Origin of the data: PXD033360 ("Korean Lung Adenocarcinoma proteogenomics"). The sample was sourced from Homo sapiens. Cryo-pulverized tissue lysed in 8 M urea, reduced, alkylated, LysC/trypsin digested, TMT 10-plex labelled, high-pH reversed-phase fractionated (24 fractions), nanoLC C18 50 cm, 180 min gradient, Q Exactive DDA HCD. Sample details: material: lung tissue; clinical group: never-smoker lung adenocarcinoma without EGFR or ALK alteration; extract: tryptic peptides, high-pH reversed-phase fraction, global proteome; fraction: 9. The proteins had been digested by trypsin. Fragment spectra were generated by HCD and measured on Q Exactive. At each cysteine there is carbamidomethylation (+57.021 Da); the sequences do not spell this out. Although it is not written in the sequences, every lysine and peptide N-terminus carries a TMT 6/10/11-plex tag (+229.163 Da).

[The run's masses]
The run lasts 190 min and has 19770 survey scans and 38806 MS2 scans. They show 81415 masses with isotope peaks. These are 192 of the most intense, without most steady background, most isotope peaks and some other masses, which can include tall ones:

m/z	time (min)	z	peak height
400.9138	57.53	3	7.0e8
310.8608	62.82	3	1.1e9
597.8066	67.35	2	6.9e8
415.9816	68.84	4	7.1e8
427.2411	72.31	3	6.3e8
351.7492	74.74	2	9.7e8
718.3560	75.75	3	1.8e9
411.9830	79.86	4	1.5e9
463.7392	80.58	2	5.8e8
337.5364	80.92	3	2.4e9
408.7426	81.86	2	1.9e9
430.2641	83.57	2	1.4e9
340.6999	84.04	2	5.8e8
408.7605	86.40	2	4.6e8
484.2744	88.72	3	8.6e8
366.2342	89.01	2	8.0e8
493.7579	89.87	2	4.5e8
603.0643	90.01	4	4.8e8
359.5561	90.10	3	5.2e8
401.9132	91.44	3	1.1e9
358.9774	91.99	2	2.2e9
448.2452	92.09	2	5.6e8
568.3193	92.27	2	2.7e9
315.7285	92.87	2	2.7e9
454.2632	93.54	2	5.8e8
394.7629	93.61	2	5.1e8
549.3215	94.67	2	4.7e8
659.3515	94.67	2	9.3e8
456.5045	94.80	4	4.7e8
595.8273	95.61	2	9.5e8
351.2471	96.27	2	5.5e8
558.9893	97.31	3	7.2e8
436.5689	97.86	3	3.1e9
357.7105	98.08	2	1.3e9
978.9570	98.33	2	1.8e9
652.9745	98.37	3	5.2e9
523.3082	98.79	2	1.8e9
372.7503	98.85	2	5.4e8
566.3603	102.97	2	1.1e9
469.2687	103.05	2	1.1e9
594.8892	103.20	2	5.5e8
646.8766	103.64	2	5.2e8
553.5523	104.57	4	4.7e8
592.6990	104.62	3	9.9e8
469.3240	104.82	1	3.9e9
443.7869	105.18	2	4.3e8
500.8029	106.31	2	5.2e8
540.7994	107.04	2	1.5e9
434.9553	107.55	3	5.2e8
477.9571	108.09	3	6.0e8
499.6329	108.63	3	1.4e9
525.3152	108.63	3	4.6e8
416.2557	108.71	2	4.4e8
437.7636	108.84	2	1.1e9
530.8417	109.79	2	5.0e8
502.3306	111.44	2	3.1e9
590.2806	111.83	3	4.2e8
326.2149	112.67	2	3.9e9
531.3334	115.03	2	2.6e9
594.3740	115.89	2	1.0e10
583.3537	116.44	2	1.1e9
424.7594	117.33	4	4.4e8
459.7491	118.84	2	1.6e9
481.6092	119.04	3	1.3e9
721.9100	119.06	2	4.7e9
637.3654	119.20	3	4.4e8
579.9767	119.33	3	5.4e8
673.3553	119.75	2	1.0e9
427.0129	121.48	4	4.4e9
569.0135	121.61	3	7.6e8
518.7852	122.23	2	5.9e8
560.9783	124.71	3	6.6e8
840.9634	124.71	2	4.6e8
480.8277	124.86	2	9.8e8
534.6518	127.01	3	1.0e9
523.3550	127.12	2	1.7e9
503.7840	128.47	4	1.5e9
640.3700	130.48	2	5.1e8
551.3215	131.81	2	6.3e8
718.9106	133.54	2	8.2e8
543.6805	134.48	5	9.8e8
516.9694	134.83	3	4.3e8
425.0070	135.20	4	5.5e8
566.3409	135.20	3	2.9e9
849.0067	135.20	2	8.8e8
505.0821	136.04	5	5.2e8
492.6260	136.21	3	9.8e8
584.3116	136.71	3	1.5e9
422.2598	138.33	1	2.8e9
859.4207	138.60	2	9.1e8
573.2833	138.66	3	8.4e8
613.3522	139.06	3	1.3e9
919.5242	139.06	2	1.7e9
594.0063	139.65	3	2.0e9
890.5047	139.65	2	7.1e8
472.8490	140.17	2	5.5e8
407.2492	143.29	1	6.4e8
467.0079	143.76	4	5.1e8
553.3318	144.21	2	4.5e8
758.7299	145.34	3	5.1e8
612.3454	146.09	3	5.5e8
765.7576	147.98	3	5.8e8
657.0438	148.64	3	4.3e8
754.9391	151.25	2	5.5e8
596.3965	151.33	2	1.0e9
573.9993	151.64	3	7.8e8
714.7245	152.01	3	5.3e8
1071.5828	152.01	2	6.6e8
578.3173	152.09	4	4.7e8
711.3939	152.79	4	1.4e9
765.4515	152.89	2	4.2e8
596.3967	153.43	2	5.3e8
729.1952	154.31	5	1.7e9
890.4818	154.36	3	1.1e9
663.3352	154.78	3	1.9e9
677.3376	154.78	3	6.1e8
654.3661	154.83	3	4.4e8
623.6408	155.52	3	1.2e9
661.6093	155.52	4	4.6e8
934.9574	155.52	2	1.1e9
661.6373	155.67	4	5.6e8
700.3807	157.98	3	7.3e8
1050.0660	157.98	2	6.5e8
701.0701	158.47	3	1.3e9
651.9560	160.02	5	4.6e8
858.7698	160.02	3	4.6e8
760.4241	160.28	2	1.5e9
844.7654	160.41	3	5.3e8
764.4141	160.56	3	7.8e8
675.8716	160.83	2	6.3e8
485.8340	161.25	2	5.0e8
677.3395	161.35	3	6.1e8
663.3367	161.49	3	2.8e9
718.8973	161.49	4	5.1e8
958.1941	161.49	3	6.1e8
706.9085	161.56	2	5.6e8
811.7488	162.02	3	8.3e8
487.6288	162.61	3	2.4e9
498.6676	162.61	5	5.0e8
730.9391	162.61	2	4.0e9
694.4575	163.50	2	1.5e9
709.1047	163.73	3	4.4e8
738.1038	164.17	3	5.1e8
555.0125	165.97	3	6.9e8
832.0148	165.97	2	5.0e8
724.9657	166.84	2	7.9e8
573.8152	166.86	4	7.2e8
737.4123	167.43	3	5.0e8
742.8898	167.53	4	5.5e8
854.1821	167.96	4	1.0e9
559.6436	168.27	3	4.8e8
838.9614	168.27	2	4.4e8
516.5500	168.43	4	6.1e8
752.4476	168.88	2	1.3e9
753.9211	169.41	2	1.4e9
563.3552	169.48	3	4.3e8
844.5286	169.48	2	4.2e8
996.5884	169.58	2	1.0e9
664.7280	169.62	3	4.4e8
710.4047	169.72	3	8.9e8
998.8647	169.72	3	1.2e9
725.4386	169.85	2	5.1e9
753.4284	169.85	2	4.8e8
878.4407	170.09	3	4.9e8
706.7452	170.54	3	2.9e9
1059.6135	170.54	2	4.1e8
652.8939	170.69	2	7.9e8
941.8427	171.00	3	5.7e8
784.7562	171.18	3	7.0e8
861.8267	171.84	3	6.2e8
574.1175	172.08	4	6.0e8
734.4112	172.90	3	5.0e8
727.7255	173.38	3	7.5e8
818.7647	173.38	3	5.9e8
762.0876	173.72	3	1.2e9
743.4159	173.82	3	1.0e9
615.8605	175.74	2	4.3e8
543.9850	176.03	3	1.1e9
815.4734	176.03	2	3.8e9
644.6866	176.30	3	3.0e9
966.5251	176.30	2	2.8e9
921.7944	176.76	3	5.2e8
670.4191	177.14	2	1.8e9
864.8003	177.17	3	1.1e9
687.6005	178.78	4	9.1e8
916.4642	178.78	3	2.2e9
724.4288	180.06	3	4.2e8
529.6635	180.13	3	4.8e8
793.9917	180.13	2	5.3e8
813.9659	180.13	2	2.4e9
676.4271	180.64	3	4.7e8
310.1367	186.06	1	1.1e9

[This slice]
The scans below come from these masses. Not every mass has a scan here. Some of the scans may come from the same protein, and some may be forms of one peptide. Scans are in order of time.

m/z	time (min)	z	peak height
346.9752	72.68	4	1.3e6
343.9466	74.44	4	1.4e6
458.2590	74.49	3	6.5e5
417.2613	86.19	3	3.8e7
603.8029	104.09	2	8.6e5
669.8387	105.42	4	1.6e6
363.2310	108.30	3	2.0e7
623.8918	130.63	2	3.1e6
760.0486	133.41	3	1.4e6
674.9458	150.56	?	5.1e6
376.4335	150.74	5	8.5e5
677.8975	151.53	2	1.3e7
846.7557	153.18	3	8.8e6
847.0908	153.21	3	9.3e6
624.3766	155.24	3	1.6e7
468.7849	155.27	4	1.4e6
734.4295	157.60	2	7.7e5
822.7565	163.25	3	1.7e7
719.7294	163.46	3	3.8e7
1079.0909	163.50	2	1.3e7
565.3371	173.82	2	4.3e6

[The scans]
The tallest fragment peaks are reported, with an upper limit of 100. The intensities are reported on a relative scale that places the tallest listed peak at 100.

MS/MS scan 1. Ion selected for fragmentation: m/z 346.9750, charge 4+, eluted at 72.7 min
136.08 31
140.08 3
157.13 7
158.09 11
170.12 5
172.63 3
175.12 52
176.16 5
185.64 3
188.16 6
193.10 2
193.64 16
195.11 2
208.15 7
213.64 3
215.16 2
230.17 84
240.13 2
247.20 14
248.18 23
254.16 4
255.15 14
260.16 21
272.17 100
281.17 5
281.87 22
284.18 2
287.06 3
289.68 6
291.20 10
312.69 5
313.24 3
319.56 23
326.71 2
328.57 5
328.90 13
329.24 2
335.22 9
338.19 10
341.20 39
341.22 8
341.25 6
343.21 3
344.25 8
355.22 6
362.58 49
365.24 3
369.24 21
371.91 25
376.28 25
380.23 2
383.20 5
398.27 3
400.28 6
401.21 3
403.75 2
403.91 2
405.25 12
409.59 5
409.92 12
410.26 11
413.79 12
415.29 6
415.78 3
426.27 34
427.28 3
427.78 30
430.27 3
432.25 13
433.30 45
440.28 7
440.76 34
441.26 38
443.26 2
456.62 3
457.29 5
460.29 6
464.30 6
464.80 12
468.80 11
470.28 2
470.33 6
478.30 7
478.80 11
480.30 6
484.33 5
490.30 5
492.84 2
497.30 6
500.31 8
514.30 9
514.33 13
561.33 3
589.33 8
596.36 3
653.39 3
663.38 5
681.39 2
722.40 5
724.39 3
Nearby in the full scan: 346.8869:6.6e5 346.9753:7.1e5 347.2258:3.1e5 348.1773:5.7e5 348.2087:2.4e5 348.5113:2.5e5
Explained peaks:
* 158.09 = y1-NH3
* 175.12 = y1
* 193.64 = b1^2+
* 230.17 = intact tag
* 254.16 = y2-H2O
* 255.15 = y2-NH3
* 272.17 = y2
* 291.20 = b4^3+
* 328.90 = b5^3+
* 371.91 = b6^3+
* 383.20 = y3-H2O
* 401.21 = y3
* 427.28 = y5-H2O^2+
* 427.78 = b4-NH3^2+
* 440.28 = b2-NH3
* 484.33 = b5-NH3^2+
* 492.84 = b5^2+
* 497.30 = b3-NH3
* 500.31 = y7^2+
* 514.30 = y4
* 514.33 = b3
ID: RAGKLEPR
Match confidence: 99%

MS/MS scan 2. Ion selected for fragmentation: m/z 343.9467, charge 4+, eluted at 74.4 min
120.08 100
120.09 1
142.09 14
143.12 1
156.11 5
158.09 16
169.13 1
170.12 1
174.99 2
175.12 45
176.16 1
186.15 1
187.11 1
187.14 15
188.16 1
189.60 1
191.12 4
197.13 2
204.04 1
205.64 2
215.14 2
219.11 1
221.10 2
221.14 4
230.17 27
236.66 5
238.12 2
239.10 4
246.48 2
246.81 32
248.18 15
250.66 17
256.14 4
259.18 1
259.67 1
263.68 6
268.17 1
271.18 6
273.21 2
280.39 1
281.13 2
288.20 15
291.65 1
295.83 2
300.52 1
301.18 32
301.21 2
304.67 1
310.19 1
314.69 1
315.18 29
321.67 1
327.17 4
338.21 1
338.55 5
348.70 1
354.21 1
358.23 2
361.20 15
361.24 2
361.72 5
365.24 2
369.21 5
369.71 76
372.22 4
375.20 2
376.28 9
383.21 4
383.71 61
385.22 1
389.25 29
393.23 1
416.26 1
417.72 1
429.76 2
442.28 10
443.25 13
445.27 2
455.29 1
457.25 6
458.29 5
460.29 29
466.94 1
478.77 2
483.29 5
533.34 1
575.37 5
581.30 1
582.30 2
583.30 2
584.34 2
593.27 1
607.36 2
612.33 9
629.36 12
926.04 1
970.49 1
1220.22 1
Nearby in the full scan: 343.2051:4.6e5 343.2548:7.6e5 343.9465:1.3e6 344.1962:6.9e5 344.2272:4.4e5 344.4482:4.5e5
Explained peaks:
* 120.08 = F immonium
* 158.09 = y1-NH3
* 175.12 = y1
* 187.14 = int(TI-CO)
* 191.12 = int(FA-CO)
* 197.13 = int(TI-H2O)
* 215.14 = int(TI)
* 219.11 = int(FA)
* 230.17 = intact tag
* 250.66 = b2^2+
* 256.14 = b4^3+
* 271.18 = y2-NH3
* 288.20 = y2
* 315.18 = b3^2+
* 372.22 = y3-NH3
* 375.20 = b4-NH3^2+
* 383.71 = b4^2+
* 389.25 = y3
* 442.28 = y4-H2O
* 457.25 = b5^2+
* 460.29 = y4
* 483.29 = b2-NH3
* 607.36 = y5
* 612.33 = b3-NH3
* 629.36 = b3
ID: NREHFATIR
Match confidence: 99%

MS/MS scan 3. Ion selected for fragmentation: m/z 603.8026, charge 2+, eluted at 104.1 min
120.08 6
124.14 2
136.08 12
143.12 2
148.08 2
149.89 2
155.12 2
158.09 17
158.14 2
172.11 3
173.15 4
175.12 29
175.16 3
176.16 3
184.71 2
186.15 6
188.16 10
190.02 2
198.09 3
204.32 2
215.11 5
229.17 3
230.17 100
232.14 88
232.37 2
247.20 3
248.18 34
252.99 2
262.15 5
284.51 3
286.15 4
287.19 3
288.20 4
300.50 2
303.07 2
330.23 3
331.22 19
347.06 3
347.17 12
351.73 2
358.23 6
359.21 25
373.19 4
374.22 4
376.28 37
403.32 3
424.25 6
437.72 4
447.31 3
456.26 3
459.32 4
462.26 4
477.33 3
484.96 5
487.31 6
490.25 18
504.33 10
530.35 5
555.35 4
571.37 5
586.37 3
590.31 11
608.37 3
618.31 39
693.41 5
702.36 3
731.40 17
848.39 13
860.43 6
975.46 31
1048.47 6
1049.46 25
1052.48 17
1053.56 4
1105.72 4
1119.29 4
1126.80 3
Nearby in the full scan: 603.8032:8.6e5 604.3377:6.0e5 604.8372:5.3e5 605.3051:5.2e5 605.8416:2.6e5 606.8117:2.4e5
Explained peaks:
* 158.09 = y1-NH3
* 175.12 = y1
* 215.11 = y2-NH3
* 230.17 = intact tag
* 232.14 = y2
* 331.22 = a1
* 347.17 = y3
* 359.21 = b1
* 373.19 = int(MQL)
* 462.26 = a2
* 490.25 = b2
* 590.31 = a3
* 618.31 = b3
* 731.40 = b4
* 848.39 = y7
* 860.43 = b5
* 975.46 = b6
ID: EMQLEDGR
Match confidence: 99%

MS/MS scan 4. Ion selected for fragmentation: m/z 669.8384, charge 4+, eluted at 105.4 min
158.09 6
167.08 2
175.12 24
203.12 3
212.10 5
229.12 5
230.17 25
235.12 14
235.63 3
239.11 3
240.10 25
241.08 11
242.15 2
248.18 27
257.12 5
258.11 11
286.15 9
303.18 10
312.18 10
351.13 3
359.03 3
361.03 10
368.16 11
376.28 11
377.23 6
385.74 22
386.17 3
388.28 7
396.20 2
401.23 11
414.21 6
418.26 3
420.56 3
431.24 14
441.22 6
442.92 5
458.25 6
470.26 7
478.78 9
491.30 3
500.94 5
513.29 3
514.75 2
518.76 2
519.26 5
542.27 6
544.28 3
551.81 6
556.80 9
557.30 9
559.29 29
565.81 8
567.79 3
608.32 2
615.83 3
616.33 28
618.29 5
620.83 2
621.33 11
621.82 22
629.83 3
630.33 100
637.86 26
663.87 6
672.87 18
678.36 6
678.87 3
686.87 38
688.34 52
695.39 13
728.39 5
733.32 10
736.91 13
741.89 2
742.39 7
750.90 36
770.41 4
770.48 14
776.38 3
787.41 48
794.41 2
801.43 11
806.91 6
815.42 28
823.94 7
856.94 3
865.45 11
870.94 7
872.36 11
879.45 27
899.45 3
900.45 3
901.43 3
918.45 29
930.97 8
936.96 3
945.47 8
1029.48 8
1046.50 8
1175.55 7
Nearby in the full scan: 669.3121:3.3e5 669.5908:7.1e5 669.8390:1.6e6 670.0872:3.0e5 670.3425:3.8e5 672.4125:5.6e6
Explained peaks:
* 158.09 = y1-NH3
* 175.12 = y1
* 229.12 = int(LD)
* 230.17 = intact tag
* 240.10 = int(QE-H2O)
* 242.15 = int(LQ)
* 257.12 = int(QQ)
* 258.11 = int(QE)
* 286.15 = y2-NH3
* 303.18 = y2
* 368.16 = int(QEQ-H2O)
* 377.23 = b4-NH3^2+
* 385.74 = b4^2+
* 386.17 = int(QEQ)
* 414.21 = y3-NH3
* 420.56 = b9^3+
* 431.24 = y3
* 458.25 = b10^3+
* 470.26 = b6-NH3^2+
* 478.78 = b6^2+
* 500.94 = b11^3+
* 513.29 = b7-H2O^2+
* 514.75 = y8-H2O^2+
* 542.27 = y4-NH3
* 556.80 = b8-H2O^2+
* 557.30 = b8-H2O^2+ M+1
* 559.29 = y4
* 565.81 = b8^2+
* 621.33 = b9-H2O^2+
* 621.82 = b9-NH3^2+
* 630.33 = b9^2+
* 678.36 = b10-NH3^2+
* 686.87 = b10^2+
* 688.34 = y5
* 741.89 = b11-H2O^2+
* 742.39 = b11-NH3^2+
* 750.90 = b11^2+
* 770.48 = b4
* 787.41 = y6
* 806.91 = b12-NH3^2+
* 815.42 = b12^2+
* 870.94 = b13-NH3^2+
* 879.45 = b13^2+
* 901.43 = y7-NH3
* 918.45 = y7
* 1029.48 = y8-NH3
* 1046.50 = y8
* 1175.55 = y9
ID: RRLDGESSELQEQMVEQQQR isolated at M+1
Match confidence: 99%

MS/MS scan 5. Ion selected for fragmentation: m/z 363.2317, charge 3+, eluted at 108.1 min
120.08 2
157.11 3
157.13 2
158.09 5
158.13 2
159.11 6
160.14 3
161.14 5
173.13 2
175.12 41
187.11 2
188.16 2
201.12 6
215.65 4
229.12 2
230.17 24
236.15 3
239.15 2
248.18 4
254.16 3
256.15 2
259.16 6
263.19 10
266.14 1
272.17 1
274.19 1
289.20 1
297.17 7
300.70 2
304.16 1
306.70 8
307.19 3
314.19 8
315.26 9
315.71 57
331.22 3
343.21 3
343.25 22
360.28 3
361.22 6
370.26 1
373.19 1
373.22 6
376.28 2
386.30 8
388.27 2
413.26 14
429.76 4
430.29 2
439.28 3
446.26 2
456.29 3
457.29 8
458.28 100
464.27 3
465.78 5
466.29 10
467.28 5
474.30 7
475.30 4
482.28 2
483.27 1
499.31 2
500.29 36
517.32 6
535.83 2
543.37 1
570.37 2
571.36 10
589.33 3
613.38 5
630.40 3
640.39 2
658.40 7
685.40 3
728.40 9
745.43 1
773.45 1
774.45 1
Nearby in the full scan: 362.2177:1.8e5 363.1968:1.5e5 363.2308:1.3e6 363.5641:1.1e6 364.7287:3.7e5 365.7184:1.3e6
Explained peaks:
* 157.11 = y1-H2O
* 158.09 = y1-NH3
* 159.11 = int(SV-CO)
* 173.13 = int(LS-CO)
* 175.12 = y1
* 187.11 = int(SV)
* 201.12 = int(LS)
* 215.65 = y3^2+
* 229.12 = int(DL)
* 230.17 = intact tag
* 259.16 = y4^2+
* 306.70 = y5-H2O^2+
* 307.19 = y5-NH3^2+
* 314.19 = y2-NH3
* 315.26 = a1
* 315.71 = y5^2+
* 331.22 = y2
* 343.21 = int(SVR)
* 343.25 = b1
* 373.22 = y6^2+
* 413.26 = y3-NH3
* 430.29 = y3
* 456.29 = int(LSVR)
* 457.29 = b6^2+
* 458.28 = b2
* 499.31 = y4-H2O
* 500.29 = y4-NH3
* 517.32 = y4
* 543.37 = a3
* 571.36 = b3
* 613.38 = y5-NH3
* 630.40 = y5
* 640.39 = b4-H2O
* 658.40 = b4
* 728.40 = y6-NH3
* 745.43 = y6
ID: LDLSVRR
Match confidence: 95%

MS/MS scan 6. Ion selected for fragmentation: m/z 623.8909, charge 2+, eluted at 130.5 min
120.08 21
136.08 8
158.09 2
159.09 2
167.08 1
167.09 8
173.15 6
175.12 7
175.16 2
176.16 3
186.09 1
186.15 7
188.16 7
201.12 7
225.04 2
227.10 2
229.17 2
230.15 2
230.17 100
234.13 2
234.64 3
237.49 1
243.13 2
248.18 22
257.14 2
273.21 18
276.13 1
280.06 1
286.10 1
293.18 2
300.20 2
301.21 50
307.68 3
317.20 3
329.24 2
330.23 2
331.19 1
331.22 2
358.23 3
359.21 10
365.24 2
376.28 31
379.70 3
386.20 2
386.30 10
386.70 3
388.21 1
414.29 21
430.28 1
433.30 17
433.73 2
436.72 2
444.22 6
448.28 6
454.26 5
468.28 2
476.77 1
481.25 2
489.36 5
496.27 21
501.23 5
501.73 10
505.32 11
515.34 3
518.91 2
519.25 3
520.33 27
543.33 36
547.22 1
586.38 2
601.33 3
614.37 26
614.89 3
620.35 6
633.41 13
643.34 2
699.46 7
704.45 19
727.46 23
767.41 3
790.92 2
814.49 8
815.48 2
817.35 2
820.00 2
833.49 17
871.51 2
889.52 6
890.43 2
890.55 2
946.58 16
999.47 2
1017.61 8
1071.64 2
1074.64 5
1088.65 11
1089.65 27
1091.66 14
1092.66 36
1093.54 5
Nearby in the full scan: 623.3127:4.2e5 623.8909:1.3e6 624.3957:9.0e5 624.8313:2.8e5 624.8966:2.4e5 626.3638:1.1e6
Explained peaks:
* 201.12 = int(LS)
* 230.17 = intact tag
* 243.13 = int(IE)
* 273.21 = a1
* 301.21 = b1
* 376.28 = y1
* 386.30 = a2
* 414.29 = b2
* 433.30 = y2
* 515.34 = a3
* 520.33 = y3
* 543.33 = b3
* 586.38 = a4
* 614.37 = b4
* 614.89 = prec-H2O^2+
* 633.41 = y4
* 699.46 = a5
* 704.45 = y5
* 727.46 = b5
* 814.49 = b6
* 815.48 = y6-H2O
* 833.49 = y6
* 871.51 = b7
* 946.58 = y7
ID: AIEALSGK
Match confidence: 99%

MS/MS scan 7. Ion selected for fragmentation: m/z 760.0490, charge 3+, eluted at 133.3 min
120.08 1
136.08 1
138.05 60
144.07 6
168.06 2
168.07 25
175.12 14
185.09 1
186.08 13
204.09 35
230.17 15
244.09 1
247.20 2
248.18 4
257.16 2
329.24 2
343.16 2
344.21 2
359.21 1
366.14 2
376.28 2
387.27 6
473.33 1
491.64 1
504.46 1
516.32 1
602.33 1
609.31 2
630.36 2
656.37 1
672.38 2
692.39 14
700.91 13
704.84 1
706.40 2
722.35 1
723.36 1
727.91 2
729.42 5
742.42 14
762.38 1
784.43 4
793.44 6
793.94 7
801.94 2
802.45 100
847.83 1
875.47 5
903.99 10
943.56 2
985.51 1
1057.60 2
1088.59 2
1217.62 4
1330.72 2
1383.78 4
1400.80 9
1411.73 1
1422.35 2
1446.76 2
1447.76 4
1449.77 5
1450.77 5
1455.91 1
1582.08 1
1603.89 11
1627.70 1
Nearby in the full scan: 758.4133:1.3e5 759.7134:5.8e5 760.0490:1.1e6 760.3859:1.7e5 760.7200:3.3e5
Explained peaks:
* 138.05 = oxonium HexNAc fragment
* 144.07 = oxonium HexNAc fragment
* 168.07 = oxonium HexNAc-2H2O
* 175.12 = y1
* 186.08 = oxonium HexNAc-H2O
* 204.09 = oxonium HexNAc
* 230.17 = intact tag
* 244.09 = int(NE)
* 257.16 = y2-NH3
* 343.16 = int(VNE)
* 344.21 = b1
* 366.14 = oxonium HexHexNAc
* 387.27 = y3
* 516.32 = y4
* 630.36 = y5
* 672.38 = b4
* 700.91 = Y0^2+
* 729.42 = y6
* 802.45 = Y1^2+
* 875.47 = Y1+Fuc^2+
* 903.99 = Y2^2+
* 943.56 = y8
* 1057.60 = y9
* 1400.80 = Y0
* 1603.89 = Y1
ID: N[+876.3223]NTIVNELVR isolated at M+1
Match confidence: 90%

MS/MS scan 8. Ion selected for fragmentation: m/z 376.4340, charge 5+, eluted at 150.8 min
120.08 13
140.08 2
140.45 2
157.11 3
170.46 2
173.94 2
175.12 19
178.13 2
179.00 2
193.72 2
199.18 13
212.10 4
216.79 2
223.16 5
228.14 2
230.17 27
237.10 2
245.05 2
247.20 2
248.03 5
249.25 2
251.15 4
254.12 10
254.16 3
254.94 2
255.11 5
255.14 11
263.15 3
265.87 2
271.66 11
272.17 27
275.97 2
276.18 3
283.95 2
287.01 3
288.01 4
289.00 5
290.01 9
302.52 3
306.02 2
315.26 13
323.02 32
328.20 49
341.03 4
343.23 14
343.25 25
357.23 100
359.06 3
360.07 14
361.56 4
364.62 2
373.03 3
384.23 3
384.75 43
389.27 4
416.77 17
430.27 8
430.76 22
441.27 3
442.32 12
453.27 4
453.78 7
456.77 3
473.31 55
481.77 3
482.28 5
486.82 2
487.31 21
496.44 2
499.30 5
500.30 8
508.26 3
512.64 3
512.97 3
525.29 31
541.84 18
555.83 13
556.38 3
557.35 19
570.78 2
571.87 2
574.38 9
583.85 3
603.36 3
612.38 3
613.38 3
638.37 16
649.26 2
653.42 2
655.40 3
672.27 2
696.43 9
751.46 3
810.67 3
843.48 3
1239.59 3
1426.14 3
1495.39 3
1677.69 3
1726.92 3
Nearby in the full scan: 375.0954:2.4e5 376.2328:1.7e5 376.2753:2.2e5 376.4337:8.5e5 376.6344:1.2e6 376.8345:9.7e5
Explained peaks:
* 120.08 = F immonium
* 157.11 = y1-H2O
* 175.12 = y1
* 223.16 = int(LH-CO)
* 228.14 = int(LN)
* 230.17 = intact tag
* 251.15 = int(LH)
* 254.16 = y2-H2O
* 255.14 = y2-NH3
* 263.15 = y4-NH3^2+
* 271.66 = y4^2+
* 272.17 = y2
* 302.52 = y7^3+
* 315.26 = a1
* 328.20 = y5^2+
* 343.25 = b1
* 357.23 = b4^2+
* 373.03 = prec-NH3^5+
* 384.23 = int(LNR)
* 384.75 = y6^2+
* 430.76 = b5^2+
* 441.27 = y10^3+
* 442.32 = b2
* 453.27 = y7^2+
* 487.31 = b6^2+
* 512.64 = y12^3+
* 512.97 = y12^3+ M+1
* 525.29 = y4-NH3
* 555.83 = b7^2+
* 557.35 = b3
* 638.37 = y5-NH3
* 655.40 = y5
* 696.43 = b4-NH3
* 751.46 = y6-NH3
ID: IVDRFLHLLNRPR
Match confidence: 99%

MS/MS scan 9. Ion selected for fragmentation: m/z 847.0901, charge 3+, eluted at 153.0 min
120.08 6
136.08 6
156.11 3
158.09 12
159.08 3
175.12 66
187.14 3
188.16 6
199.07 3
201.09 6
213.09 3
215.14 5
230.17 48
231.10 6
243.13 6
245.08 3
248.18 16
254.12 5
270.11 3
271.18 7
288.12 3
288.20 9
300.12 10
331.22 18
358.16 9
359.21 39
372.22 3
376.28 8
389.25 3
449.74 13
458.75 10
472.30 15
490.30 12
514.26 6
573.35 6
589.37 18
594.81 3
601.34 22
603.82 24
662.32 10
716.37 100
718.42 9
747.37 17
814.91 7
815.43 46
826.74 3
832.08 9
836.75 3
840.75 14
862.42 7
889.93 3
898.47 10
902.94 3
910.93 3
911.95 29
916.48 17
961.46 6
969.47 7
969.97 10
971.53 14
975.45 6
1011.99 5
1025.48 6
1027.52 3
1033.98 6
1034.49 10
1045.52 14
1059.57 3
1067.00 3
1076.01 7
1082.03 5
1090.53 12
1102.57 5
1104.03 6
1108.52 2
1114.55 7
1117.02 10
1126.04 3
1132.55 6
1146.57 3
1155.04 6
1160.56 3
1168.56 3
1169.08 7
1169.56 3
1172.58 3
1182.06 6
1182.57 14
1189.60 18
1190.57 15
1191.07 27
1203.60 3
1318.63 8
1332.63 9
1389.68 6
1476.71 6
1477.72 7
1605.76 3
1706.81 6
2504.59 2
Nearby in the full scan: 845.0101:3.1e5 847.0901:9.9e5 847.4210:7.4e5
Explained peaks:
* 158.09 = y1-NH3
* 159.08 = int(SA)
* 175.12 = y1
* 187.14 = int(TL-CO)
* 201.09 = int(AE)
* 213.09 = int(TE-H2O)
* 215.14 = int(TL)
* 230.17 = intact tag
* 231.10 = int(TE)
* 243.13 = int(LE)
* 245.08 = int(ED)
* 270.11 = int(ESA-H2O)
* 271.18 = y2-NH3
* 288.12 = int(ESA)
* 288.20 = y2
* 331.22 = a1
* 358.16 = int(LED)
* 359.21 = b1
* 372.22 = y3-NH3
* 389.25 = y3
* 472.30 = b2
* 490.30 = y4
* 573.35 = a3
* 589.37 = y5
* 594.81 = y10-H2O^2+
* 601.34 = b3
* 603.82 = y10^2+
* 716.37 = b4
* 718.42 = y6
* 747.37 = y13^2+
* 815.43 = b5
* 840.75 = prec-H2O^3+
* 862.42 = y15^2+
* 898.47 = b6-H2O
* 902.94 = y16-H2O^2+
* 910.93 = b14^2+
* 911.95 = y16^2+
* 916.48 = b6
* 969.47 = y17^2+
* 969.97 = y17^2+ M+1
* 971.53 = y8-NH3
* 975.45 = b15^2+
* 1025.48 = y18-NH3^2+
* 1027.52 = b7-H2O
* 1033.98 = y18^2+
* 1034.49 = y18^2+ M+1
* 1045.52 = b7
* 1067.00 = b17-NH3^2+
* 1082.03 = y19-NH3^2+
* 1090.53 = y19^2+
* 1102.57 = y9-NH3
* 1114.55 = b8-H2O
* 1117.02 = b18-H2O^2+
* 1126.04 = b18^2+
* 1132.55 = b8
* 1182.57 = b19^2+
* 1189.60 = y10-NH3
* 1203.60 = b9
* 1318.63 = y11-NH3
* 1332.63 = b10
* 1389.68 = y12-NH3
* 1476.71 = y13-NH3
* 1477.72 = y13-NH3 M+1
* 1605.76 = y14-NH3
* 1706.81 = y15-NH3
ID: ELEDVTESAESMNREVTTLR isolated at M+1
Match confidence: 99%

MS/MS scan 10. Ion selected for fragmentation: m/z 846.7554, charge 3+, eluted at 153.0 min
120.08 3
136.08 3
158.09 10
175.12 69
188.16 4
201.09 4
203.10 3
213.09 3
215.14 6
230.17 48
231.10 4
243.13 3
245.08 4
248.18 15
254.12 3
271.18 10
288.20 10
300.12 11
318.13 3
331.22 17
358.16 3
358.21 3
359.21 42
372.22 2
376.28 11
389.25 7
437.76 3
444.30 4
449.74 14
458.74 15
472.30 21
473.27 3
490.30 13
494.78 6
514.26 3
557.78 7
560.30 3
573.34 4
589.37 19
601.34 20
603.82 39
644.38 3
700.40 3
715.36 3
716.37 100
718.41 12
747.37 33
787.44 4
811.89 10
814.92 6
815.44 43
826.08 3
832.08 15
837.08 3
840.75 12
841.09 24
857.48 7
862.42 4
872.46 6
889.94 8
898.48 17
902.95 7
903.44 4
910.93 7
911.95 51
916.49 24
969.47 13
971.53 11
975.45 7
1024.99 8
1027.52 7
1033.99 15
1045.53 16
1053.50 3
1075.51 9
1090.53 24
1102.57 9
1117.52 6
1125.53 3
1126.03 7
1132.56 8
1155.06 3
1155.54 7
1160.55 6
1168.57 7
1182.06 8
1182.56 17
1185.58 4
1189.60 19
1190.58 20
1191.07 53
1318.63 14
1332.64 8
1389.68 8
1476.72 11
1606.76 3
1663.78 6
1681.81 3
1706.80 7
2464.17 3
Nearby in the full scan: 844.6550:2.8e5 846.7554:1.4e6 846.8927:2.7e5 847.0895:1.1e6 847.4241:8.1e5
Explained peaks:
* 158.09 = y1-NH3
* 175.12 = y1
* 201.09 = int(AE)
* 203.10 = int(TT)
* 213.09 = int(TE-H2O)
* 215.14 = int(TL)
* 230.17 = intact tag
* 231.10 = int(TE)
* 243.13 = int(LE)
* 245.08 = int(ED)
* 271.18 = y2-NH3
* 288.20 = y2
* 300.12 = int(TES-H2O)
* 318.13 = int(TES)
* 331.22 = a1
* 358.16 = int(LED)
* 359.21 = b1
* 372.22 = y3-NH3
* 389.25 = y3
* 437.76 = y7^2+
* 444.30 = a2
* 472.30 = b2
* 473.27 = y4-NH3
* 490.30 = y4
* 494.78 = y8^2+
* 560.30 = y9^2+
* 573.34 = a3
* 589.37 = y5
* 601.34 = b3
* 603.82 = y10^2+
* 700.40 = y6-H2O
* 716.37 = b4
* 718.41 = y6
* 747.37 = y13^2+
* 787.44 = a5
* 811.89 = y14^2+
* 815.44 = b5
* 840.75 = prec-H2O^3+
* 841.09 = prec-NH3^3+
* 857.48 = y7-NH3
* 862.42 = y15^2+
* 898.48 = b6-H2O
* 902.95 = y16-H2O^2+
* 903.44 = y16-NH3^2+
* 910.93 = b14^2+
* 911.95 = y16^2+
* 916.49 = b6
* 969.47 = y17^2+
* 971.53 = y8-NH3
* 975.45 = b15^2+
* 1024.99 = b16^2+
* 1027.52 = b7-H2O
* 1033.99 = y18^2+
* 1045.53 = b7
* 1075.51 = b17^2+
* 1090.53 = y19^2+
* 1102.57 = y9-NH3
* 1117.52 = b18-NH3^2+
* 1126.03 = b18^2+
* 1132.56 = b8
* 1182.56 = b19^2+
* 1185.58 = b9-H2O
* 1189.60 = y10-NH3
* 1318.63 = y11-NH3
* 1332.64 = b10
* 1389.68 = y12-NH3
* 1476.72 = y13-NH3
* 1706.80 = y15-NH3
ID: ELEDVTESAESMNREVTTLR
Match confidence: 99%

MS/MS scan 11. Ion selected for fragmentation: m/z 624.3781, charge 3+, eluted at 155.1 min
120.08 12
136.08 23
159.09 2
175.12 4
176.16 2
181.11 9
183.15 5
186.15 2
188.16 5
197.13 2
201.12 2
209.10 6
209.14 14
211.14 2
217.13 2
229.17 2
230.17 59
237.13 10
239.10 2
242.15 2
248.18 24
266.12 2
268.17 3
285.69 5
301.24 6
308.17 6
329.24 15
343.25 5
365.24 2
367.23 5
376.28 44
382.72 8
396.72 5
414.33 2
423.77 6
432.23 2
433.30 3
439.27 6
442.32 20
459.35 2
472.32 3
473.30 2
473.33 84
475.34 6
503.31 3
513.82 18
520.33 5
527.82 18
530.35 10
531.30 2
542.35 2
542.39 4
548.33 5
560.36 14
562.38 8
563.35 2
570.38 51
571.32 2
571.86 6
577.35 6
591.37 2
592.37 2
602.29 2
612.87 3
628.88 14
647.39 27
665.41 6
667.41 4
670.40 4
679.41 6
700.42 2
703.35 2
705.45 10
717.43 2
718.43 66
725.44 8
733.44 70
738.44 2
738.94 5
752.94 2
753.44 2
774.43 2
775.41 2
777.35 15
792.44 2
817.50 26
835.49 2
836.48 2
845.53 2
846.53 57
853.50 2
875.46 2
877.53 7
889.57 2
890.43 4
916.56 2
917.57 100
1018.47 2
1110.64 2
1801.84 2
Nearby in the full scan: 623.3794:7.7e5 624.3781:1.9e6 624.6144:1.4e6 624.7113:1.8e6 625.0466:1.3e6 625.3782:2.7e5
Explained peaks:
* 136.08 = Y immonium
* 181.11 = int(AH-CO)
* 209.10 = int(AH)
* 209.14 = int(HV-CO)
* 230.17 = intact tag
* 237.13 = int(HV)
* 242.15 = int(IQ)
* 301.24 = a1
* 308.17 = int(AHV)
* 329.24 = b1
* 376.28 = y1
* 414.33 = a2
* 442.32 = b2
* 473.33 = y2
* 527.82 = b7^2+
* 542.35 = y3-H2O
* 542.39 = a3
* 560.36 = y3
* 570.38 = b3
* 577.35 = b8^2+
* 612.87 = b9^2+
* 647.39 = y4
* 700.42 = y5-H2O
* 705.45 = a4
* 718.43 = y5
* 733.44 = b4
* 817.50 = y6
* 846.53 = b5
* 889.57 = a6
* 917.57 = b6
ID: VIQYLAHVASSPK
Match confidence: 99%

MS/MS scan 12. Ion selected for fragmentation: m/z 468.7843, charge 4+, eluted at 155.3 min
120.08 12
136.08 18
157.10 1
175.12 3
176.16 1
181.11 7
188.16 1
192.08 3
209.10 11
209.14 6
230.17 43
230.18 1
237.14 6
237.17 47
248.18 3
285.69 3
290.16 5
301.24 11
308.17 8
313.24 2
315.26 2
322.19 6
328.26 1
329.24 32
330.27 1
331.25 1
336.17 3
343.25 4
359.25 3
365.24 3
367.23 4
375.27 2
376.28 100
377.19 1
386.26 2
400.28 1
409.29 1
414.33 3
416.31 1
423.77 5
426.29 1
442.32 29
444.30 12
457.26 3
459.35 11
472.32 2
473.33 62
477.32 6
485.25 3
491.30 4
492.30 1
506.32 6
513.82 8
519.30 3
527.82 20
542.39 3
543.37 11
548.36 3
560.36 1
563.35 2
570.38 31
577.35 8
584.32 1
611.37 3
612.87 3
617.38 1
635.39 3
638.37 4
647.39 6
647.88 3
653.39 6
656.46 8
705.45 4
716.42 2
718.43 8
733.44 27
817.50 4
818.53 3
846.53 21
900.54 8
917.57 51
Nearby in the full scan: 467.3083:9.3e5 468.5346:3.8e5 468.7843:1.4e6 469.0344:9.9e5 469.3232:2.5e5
Explained peaks:
* 136.08 = Y immonium
* 181.11 = int(AH-CO)
* 209.10 = int(AH)
* 209.14 = int(HV-CO)
* 230.17 = intact tag
* 237.14 = int(HV)
* 237.17 = y2^2+
* 301.24 = a1
* 308.17 = int(AHV)
* 322.19 = int(LAH)
* 329.24 = b1
* 359.25 = y1-NH3
* 376.28 = y1
* 414.33 = a2
* 442.32 = b2
* 473.33 = y2
* 485.25 = int(YLAH)
* 519.30 = b7-NH3^2+
* 527.82 = b7^2+
* 542.39 = a3
* 560.36 = y3
* 570.38 = b3
* 577.35 = b8^2+
* 612.87 = b9^2+
* 647.39 = y4
* 705.45 = a4
* 716.42 = b4-NH3
* 718.43 = y5
* 733.44 = b4
* 817.50 = y6
* 818.53 = a5
* 846.53 = b5
* 900.54 = b6-NH3
* 917.57 = b6
ID: VIQYLAHVASSPK isolated at M+1
Match confidence: 99%

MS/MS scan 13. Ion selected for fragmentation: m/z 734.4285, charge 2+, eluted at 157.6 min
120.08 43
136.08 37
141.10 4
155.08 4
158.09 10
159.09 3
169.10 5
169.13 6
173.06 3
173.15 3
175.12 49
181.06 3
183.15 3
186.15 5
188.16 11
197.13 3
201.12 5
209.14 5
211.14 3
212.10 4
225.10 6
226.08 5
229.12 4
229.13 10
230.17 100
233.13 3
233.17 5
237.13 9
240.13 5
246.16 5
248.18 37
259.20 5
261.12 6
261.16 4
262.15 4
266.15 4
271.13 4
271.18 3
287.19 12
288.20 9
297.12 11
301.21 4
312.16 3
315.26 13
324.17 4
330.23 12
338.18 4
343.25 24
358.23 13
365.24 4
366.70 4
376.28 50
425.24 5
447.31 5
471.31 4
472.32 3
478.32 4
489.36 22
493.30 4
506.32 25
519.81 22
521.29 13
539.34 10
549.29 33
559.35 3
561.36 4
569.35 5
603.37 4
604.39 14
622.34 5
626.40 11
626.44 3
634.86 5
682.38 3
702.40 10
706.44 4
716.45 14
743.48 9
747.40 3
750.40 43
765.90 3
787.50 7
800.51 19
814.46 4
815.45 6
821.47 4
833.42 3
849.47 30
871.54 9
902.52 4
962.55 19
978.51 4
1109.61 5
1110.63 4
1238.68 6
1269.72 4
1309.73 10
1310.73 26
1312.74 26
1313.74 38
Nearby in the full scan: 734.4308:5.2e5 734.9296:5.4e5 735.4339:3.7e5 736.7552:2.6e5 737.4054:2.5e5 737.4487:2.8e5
Explained peaks:
* 120.08 = F immonium
* 136.08 = Y immonium
* 158.09 = y1-NH3
* 175.12 = y1
* 229.13 = y2-NH3
* 230.17 = intact tag
* 246.16 = y2
* 259.20 = a1
* 287.19 = b1
* 330.23 = a2
* 358.23 = b2
* 493.30 = a3
* 521.29 = b3
* 622.34 = b4
* 750.40 = b5
* 821.47 = a6
* 849.47 = b6
* 962.55 = b7
* 1109.61 = b8
* 1110.63 = y9
ID: GAYTQVIFLAR
Match confidence: 99%

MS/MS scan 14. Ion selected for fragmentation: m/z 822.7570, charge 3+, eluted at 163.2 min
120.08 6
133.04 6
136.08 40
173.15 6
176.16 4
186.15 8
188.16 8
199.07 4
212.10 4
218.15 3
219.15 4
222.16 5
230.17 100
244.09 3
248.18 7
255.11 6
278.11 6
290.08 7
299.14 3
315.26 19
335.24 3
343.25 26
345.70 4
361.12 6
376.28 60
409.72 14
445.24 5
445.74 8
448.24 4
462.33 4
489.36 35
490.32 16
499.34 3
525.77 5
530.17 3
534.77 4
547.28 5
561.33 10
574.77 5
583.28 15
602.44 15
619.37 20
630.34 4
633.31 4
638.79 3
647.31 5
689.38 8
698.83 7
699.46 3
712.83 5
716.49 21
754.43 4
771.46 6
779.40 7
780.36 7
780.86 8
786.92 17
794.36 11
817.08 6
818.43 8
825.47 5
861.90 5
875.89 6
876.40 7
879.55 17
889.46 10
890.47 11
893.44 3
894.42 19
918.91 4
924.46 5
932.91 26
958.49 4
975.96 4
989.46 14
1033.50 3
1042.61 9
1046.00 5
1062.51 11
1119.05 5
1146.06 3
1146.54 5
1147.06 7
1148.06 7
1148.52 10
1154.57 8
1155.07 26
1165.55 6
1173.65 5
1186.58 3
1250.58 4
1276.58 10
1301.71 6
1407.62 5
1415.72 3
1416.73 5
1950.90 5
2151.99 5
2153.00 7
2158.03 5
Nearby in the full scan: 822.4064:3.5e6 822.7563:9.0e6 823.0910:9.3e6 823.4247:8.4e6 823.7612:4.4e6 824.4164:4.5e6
Explained peaks:
* 120.08 = F immonium
* 133.04 = C(cam) immonium
* 136.08 = Y immonium
* 230.17 = intact tag
* 244.09 = int(DQ)
* 278.11 = int(YN)
* 290.08 = int(EC)
* 315.26 = a1
* 343.25 = b1
* 376.28 = y1
* 462.33 = a2
* 489.36 = y2
* 490.32 = b2
* 525.77 = b6^2+
* 574.77 = b7-NH3^2+
* 583.28 = b7^2+
* 602.44 = y3
* 619.37 = b3
* 638.79 = b8-NH3^2+
* 647.31 = b8^2+
* 699.46 = y4-NH3
* 712.83 = b9^2+
* 716.49 = y4
* 779.40 = b4
* 786.92 = y10^2+
* 794.36 = b10^2+
* 817.08 = prec-NH3^3+
* 875.89 = b11^2+
* 876.40 = b11^2+ M+1
* 879.55 = y5
* 894.42 = b5
* 924.46 = y12^2+
* 932.91 = b12^2+
* 989.46 = b13^2+
* 1033.50 = b6-NH3
* 1042.61 = y6
* 1046.00 = b14^2+
* 1062.51 = y14^2+
* 1148.52 = b7-NH3
* 1165.55 = b7
* 1173.65 = y7
* 1276.58 = b8-NH3
* 1301.71 = y8
* 1407.62 = b9-NH3
* 1416.73 = y9
ID: LFECDRDQMYYNLLK
Match confidence: 99%

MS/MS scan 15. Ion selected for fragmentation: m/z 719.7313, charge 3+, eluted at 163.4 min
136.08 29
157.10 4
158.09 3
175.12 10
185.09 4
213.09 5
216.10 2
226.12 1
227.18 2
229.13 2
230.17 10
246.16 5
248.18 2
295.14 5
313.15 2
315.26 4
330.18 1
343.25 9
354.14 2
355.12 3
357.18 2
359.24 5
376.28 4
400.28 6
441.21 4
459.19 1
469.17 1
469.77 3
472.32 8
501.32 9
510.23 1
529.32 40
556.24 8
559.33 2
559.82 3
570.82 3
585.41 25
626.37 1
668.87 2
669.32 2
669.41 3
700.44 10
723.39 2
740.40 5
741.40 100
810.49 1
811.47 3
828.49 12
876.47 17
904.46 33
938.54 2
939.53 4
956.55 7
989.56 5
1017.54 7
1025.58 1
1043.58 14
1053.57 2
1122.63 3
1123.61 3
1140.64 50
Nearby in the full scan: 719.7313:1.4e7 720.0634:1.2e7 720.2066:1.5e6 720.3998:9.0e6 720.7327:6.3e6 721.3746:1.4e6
Explained peaks:
* 136.08 = Y immonium
* 157.10 = int(PS-CO)
* 158.09 = y1-NH3
* 175.12 = y1
* 185.09 = int(PS)
* 213.09 = int(PD)
* 216.10 = int(SQ)
* 227.18 = int(IL)
* 229.13 = y2-NH3
* 230.17 = intact tag
* 246.16 = y2
* 295.14 = int(PSQ-H2O)
* 313.15 = int(PSQ)
* 315.26 = a1
* 343.25 = b1
* 357.18 = int(QDI)
* 359.24 = y3
* 400.28 = b2
* 441.21 = int(PSQQ)
* 459.19 = int(SQQD)
* 469.77 = y8-H2O^2+
* 472.32 = y4
* 501.32 = a3
* 529.32 = b3
* 556.24 = int(PSQQD)
* 570.82 = y10^2+
* 585.41 = y5
* 626.37 = b4
* 669.32 = int(PSQQDI)
* 700.44 = y6
* 723.39 = b5-H2O
* 741.40 = b5
* 810.49 = y7-H2O
* 811.47 = y7-NH3
* 828.49 = y7
* 876.47 = a6
* 904.46 = b6
* 938.54 = y8-H2O
* 939.53 = y8-NH3
* 956.55 = y8
* 989.56 = a7
* 1017.54 = b7
* 1025.58 = y9-H2O
* 1043.58 = y9
* 1122.63 = y10-H2O
* 1123.61 = y10-NH3
* 1140.64 = y10
ID: LGEPDYIPSQQDILLAR
Match confidence: 99%

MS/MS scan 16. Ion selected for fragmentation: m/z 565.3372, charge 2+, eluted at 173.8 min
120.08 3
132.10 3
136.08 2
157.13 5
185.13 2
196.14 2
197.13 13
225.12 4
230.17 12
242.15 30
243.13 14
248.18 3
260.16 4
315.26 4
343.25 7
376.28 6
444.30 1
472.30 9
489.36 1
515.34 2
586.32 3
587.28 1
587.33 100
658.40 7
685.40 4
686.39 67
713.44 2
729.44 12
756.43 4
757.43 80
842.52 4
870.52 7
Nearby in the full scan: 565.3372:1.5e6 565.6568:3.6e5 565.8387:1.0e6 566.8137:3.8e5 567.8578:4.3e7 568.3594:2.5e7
Explained peaks:
* 132.10 = y1
* 157.13 = int(AL-CO)
* 185.13 = int(AL)
* 230.17 = intact tag
* 242.15 = y2-H2O
* 243.13 = y2-NH3
* 260.16 = y2
* 315.26 = a1
* 343.25 = b1
* 444.30 = a2
* 472.30 = b2
* 587.33 = b3
* 658.40 = a4
* 686.39 = b4
* 729.44 = a5
* 757.43 = b5
* 842.52 = a6
* 870.52 = b6
ID: LEDVALQI
Match confidence: 99%

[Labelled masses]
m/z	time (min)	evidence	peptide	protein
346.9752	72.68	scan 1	RAGKLEPR	MYH14
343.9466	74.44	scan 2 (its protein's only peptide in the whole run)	NREHFATIR	TAOK1 (rests on one peptide)
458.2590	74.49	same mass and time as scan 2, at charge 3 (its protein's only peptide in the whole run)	NREHFATIR	TAOK1 (rests on one peptide)
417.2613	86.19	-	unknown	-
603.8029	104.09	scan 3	EMQLEDGR	VWA8
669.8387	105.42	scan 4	RRLDGESSELQEQMVEQQQR isolated at M+1	MYH14
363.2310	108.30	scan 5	LDLSVRR	LRPPRC (or a close relative)
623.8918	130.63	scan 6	AIEALSGK	IGF2BP3
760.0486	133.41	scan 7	N[+876.3223]NTIVNELVR isolated at M+1	GAA
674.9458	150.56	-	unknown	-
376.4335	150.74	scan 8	IVDRFLHLLNRPR	VWA8
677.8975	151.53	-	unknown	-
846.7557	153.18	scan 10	ELEDVTESAESMNREVTTLR	MYH14
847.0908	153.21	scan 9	ELEDVTESAESMNREVTTLR isolated at M+1	MYH14
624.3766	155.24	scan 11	VIQYLAHVASSPK	MYH14
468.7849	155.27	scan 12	VIQYLAHVASSPK isolated at M+1	MYH14
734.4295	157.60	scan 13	GAYTQVIFLAR	GAA
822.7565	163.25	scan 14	LFECDRDQMYYNLLK	LRPPRC
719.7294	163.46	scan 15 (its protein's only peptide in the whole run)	LGEPDYIPSQQDILLAR	GNA13 (rests on one peptide)
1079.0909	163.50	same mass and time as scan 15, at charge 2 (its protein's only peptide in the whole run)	LGEPDYIPSQQDILLAR	GNA13 (rests on one peptide)
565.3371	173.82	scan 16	LEDVALQI	LRPPRC

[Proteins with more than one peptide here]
- Scans 1, 4, 9, 10, 11 and 12: 4 peptides of Myosin-14 (MYH14, Q7Z406). These scans cover residues 211-223, 703-710, 1075-1094 and 1923-1942 of its 1995 residues.
- Scans 3 and 8: 2 peptides of von Willebrand factor A domain-containing protein 8 (VWA8, A3KMH1). These scans cover residues 197-204 and 790-802 of its 1905 residues.
- Scans 5, 14 and 16: 3 peptides of Leucine-rich PPR motif-containing protein, mitochondrial (LRPPRC, P42704). These scans cover residues 90-96, 350-357 and 949-963 of its 1394 residues. 1 of the peptides could also come from a close relative.
- Scans 7 and 13: 2 peptides of Lysosomal alpha-glucosidase (GAA, P10253). These scans cover residues 871-891 of its 952 residues.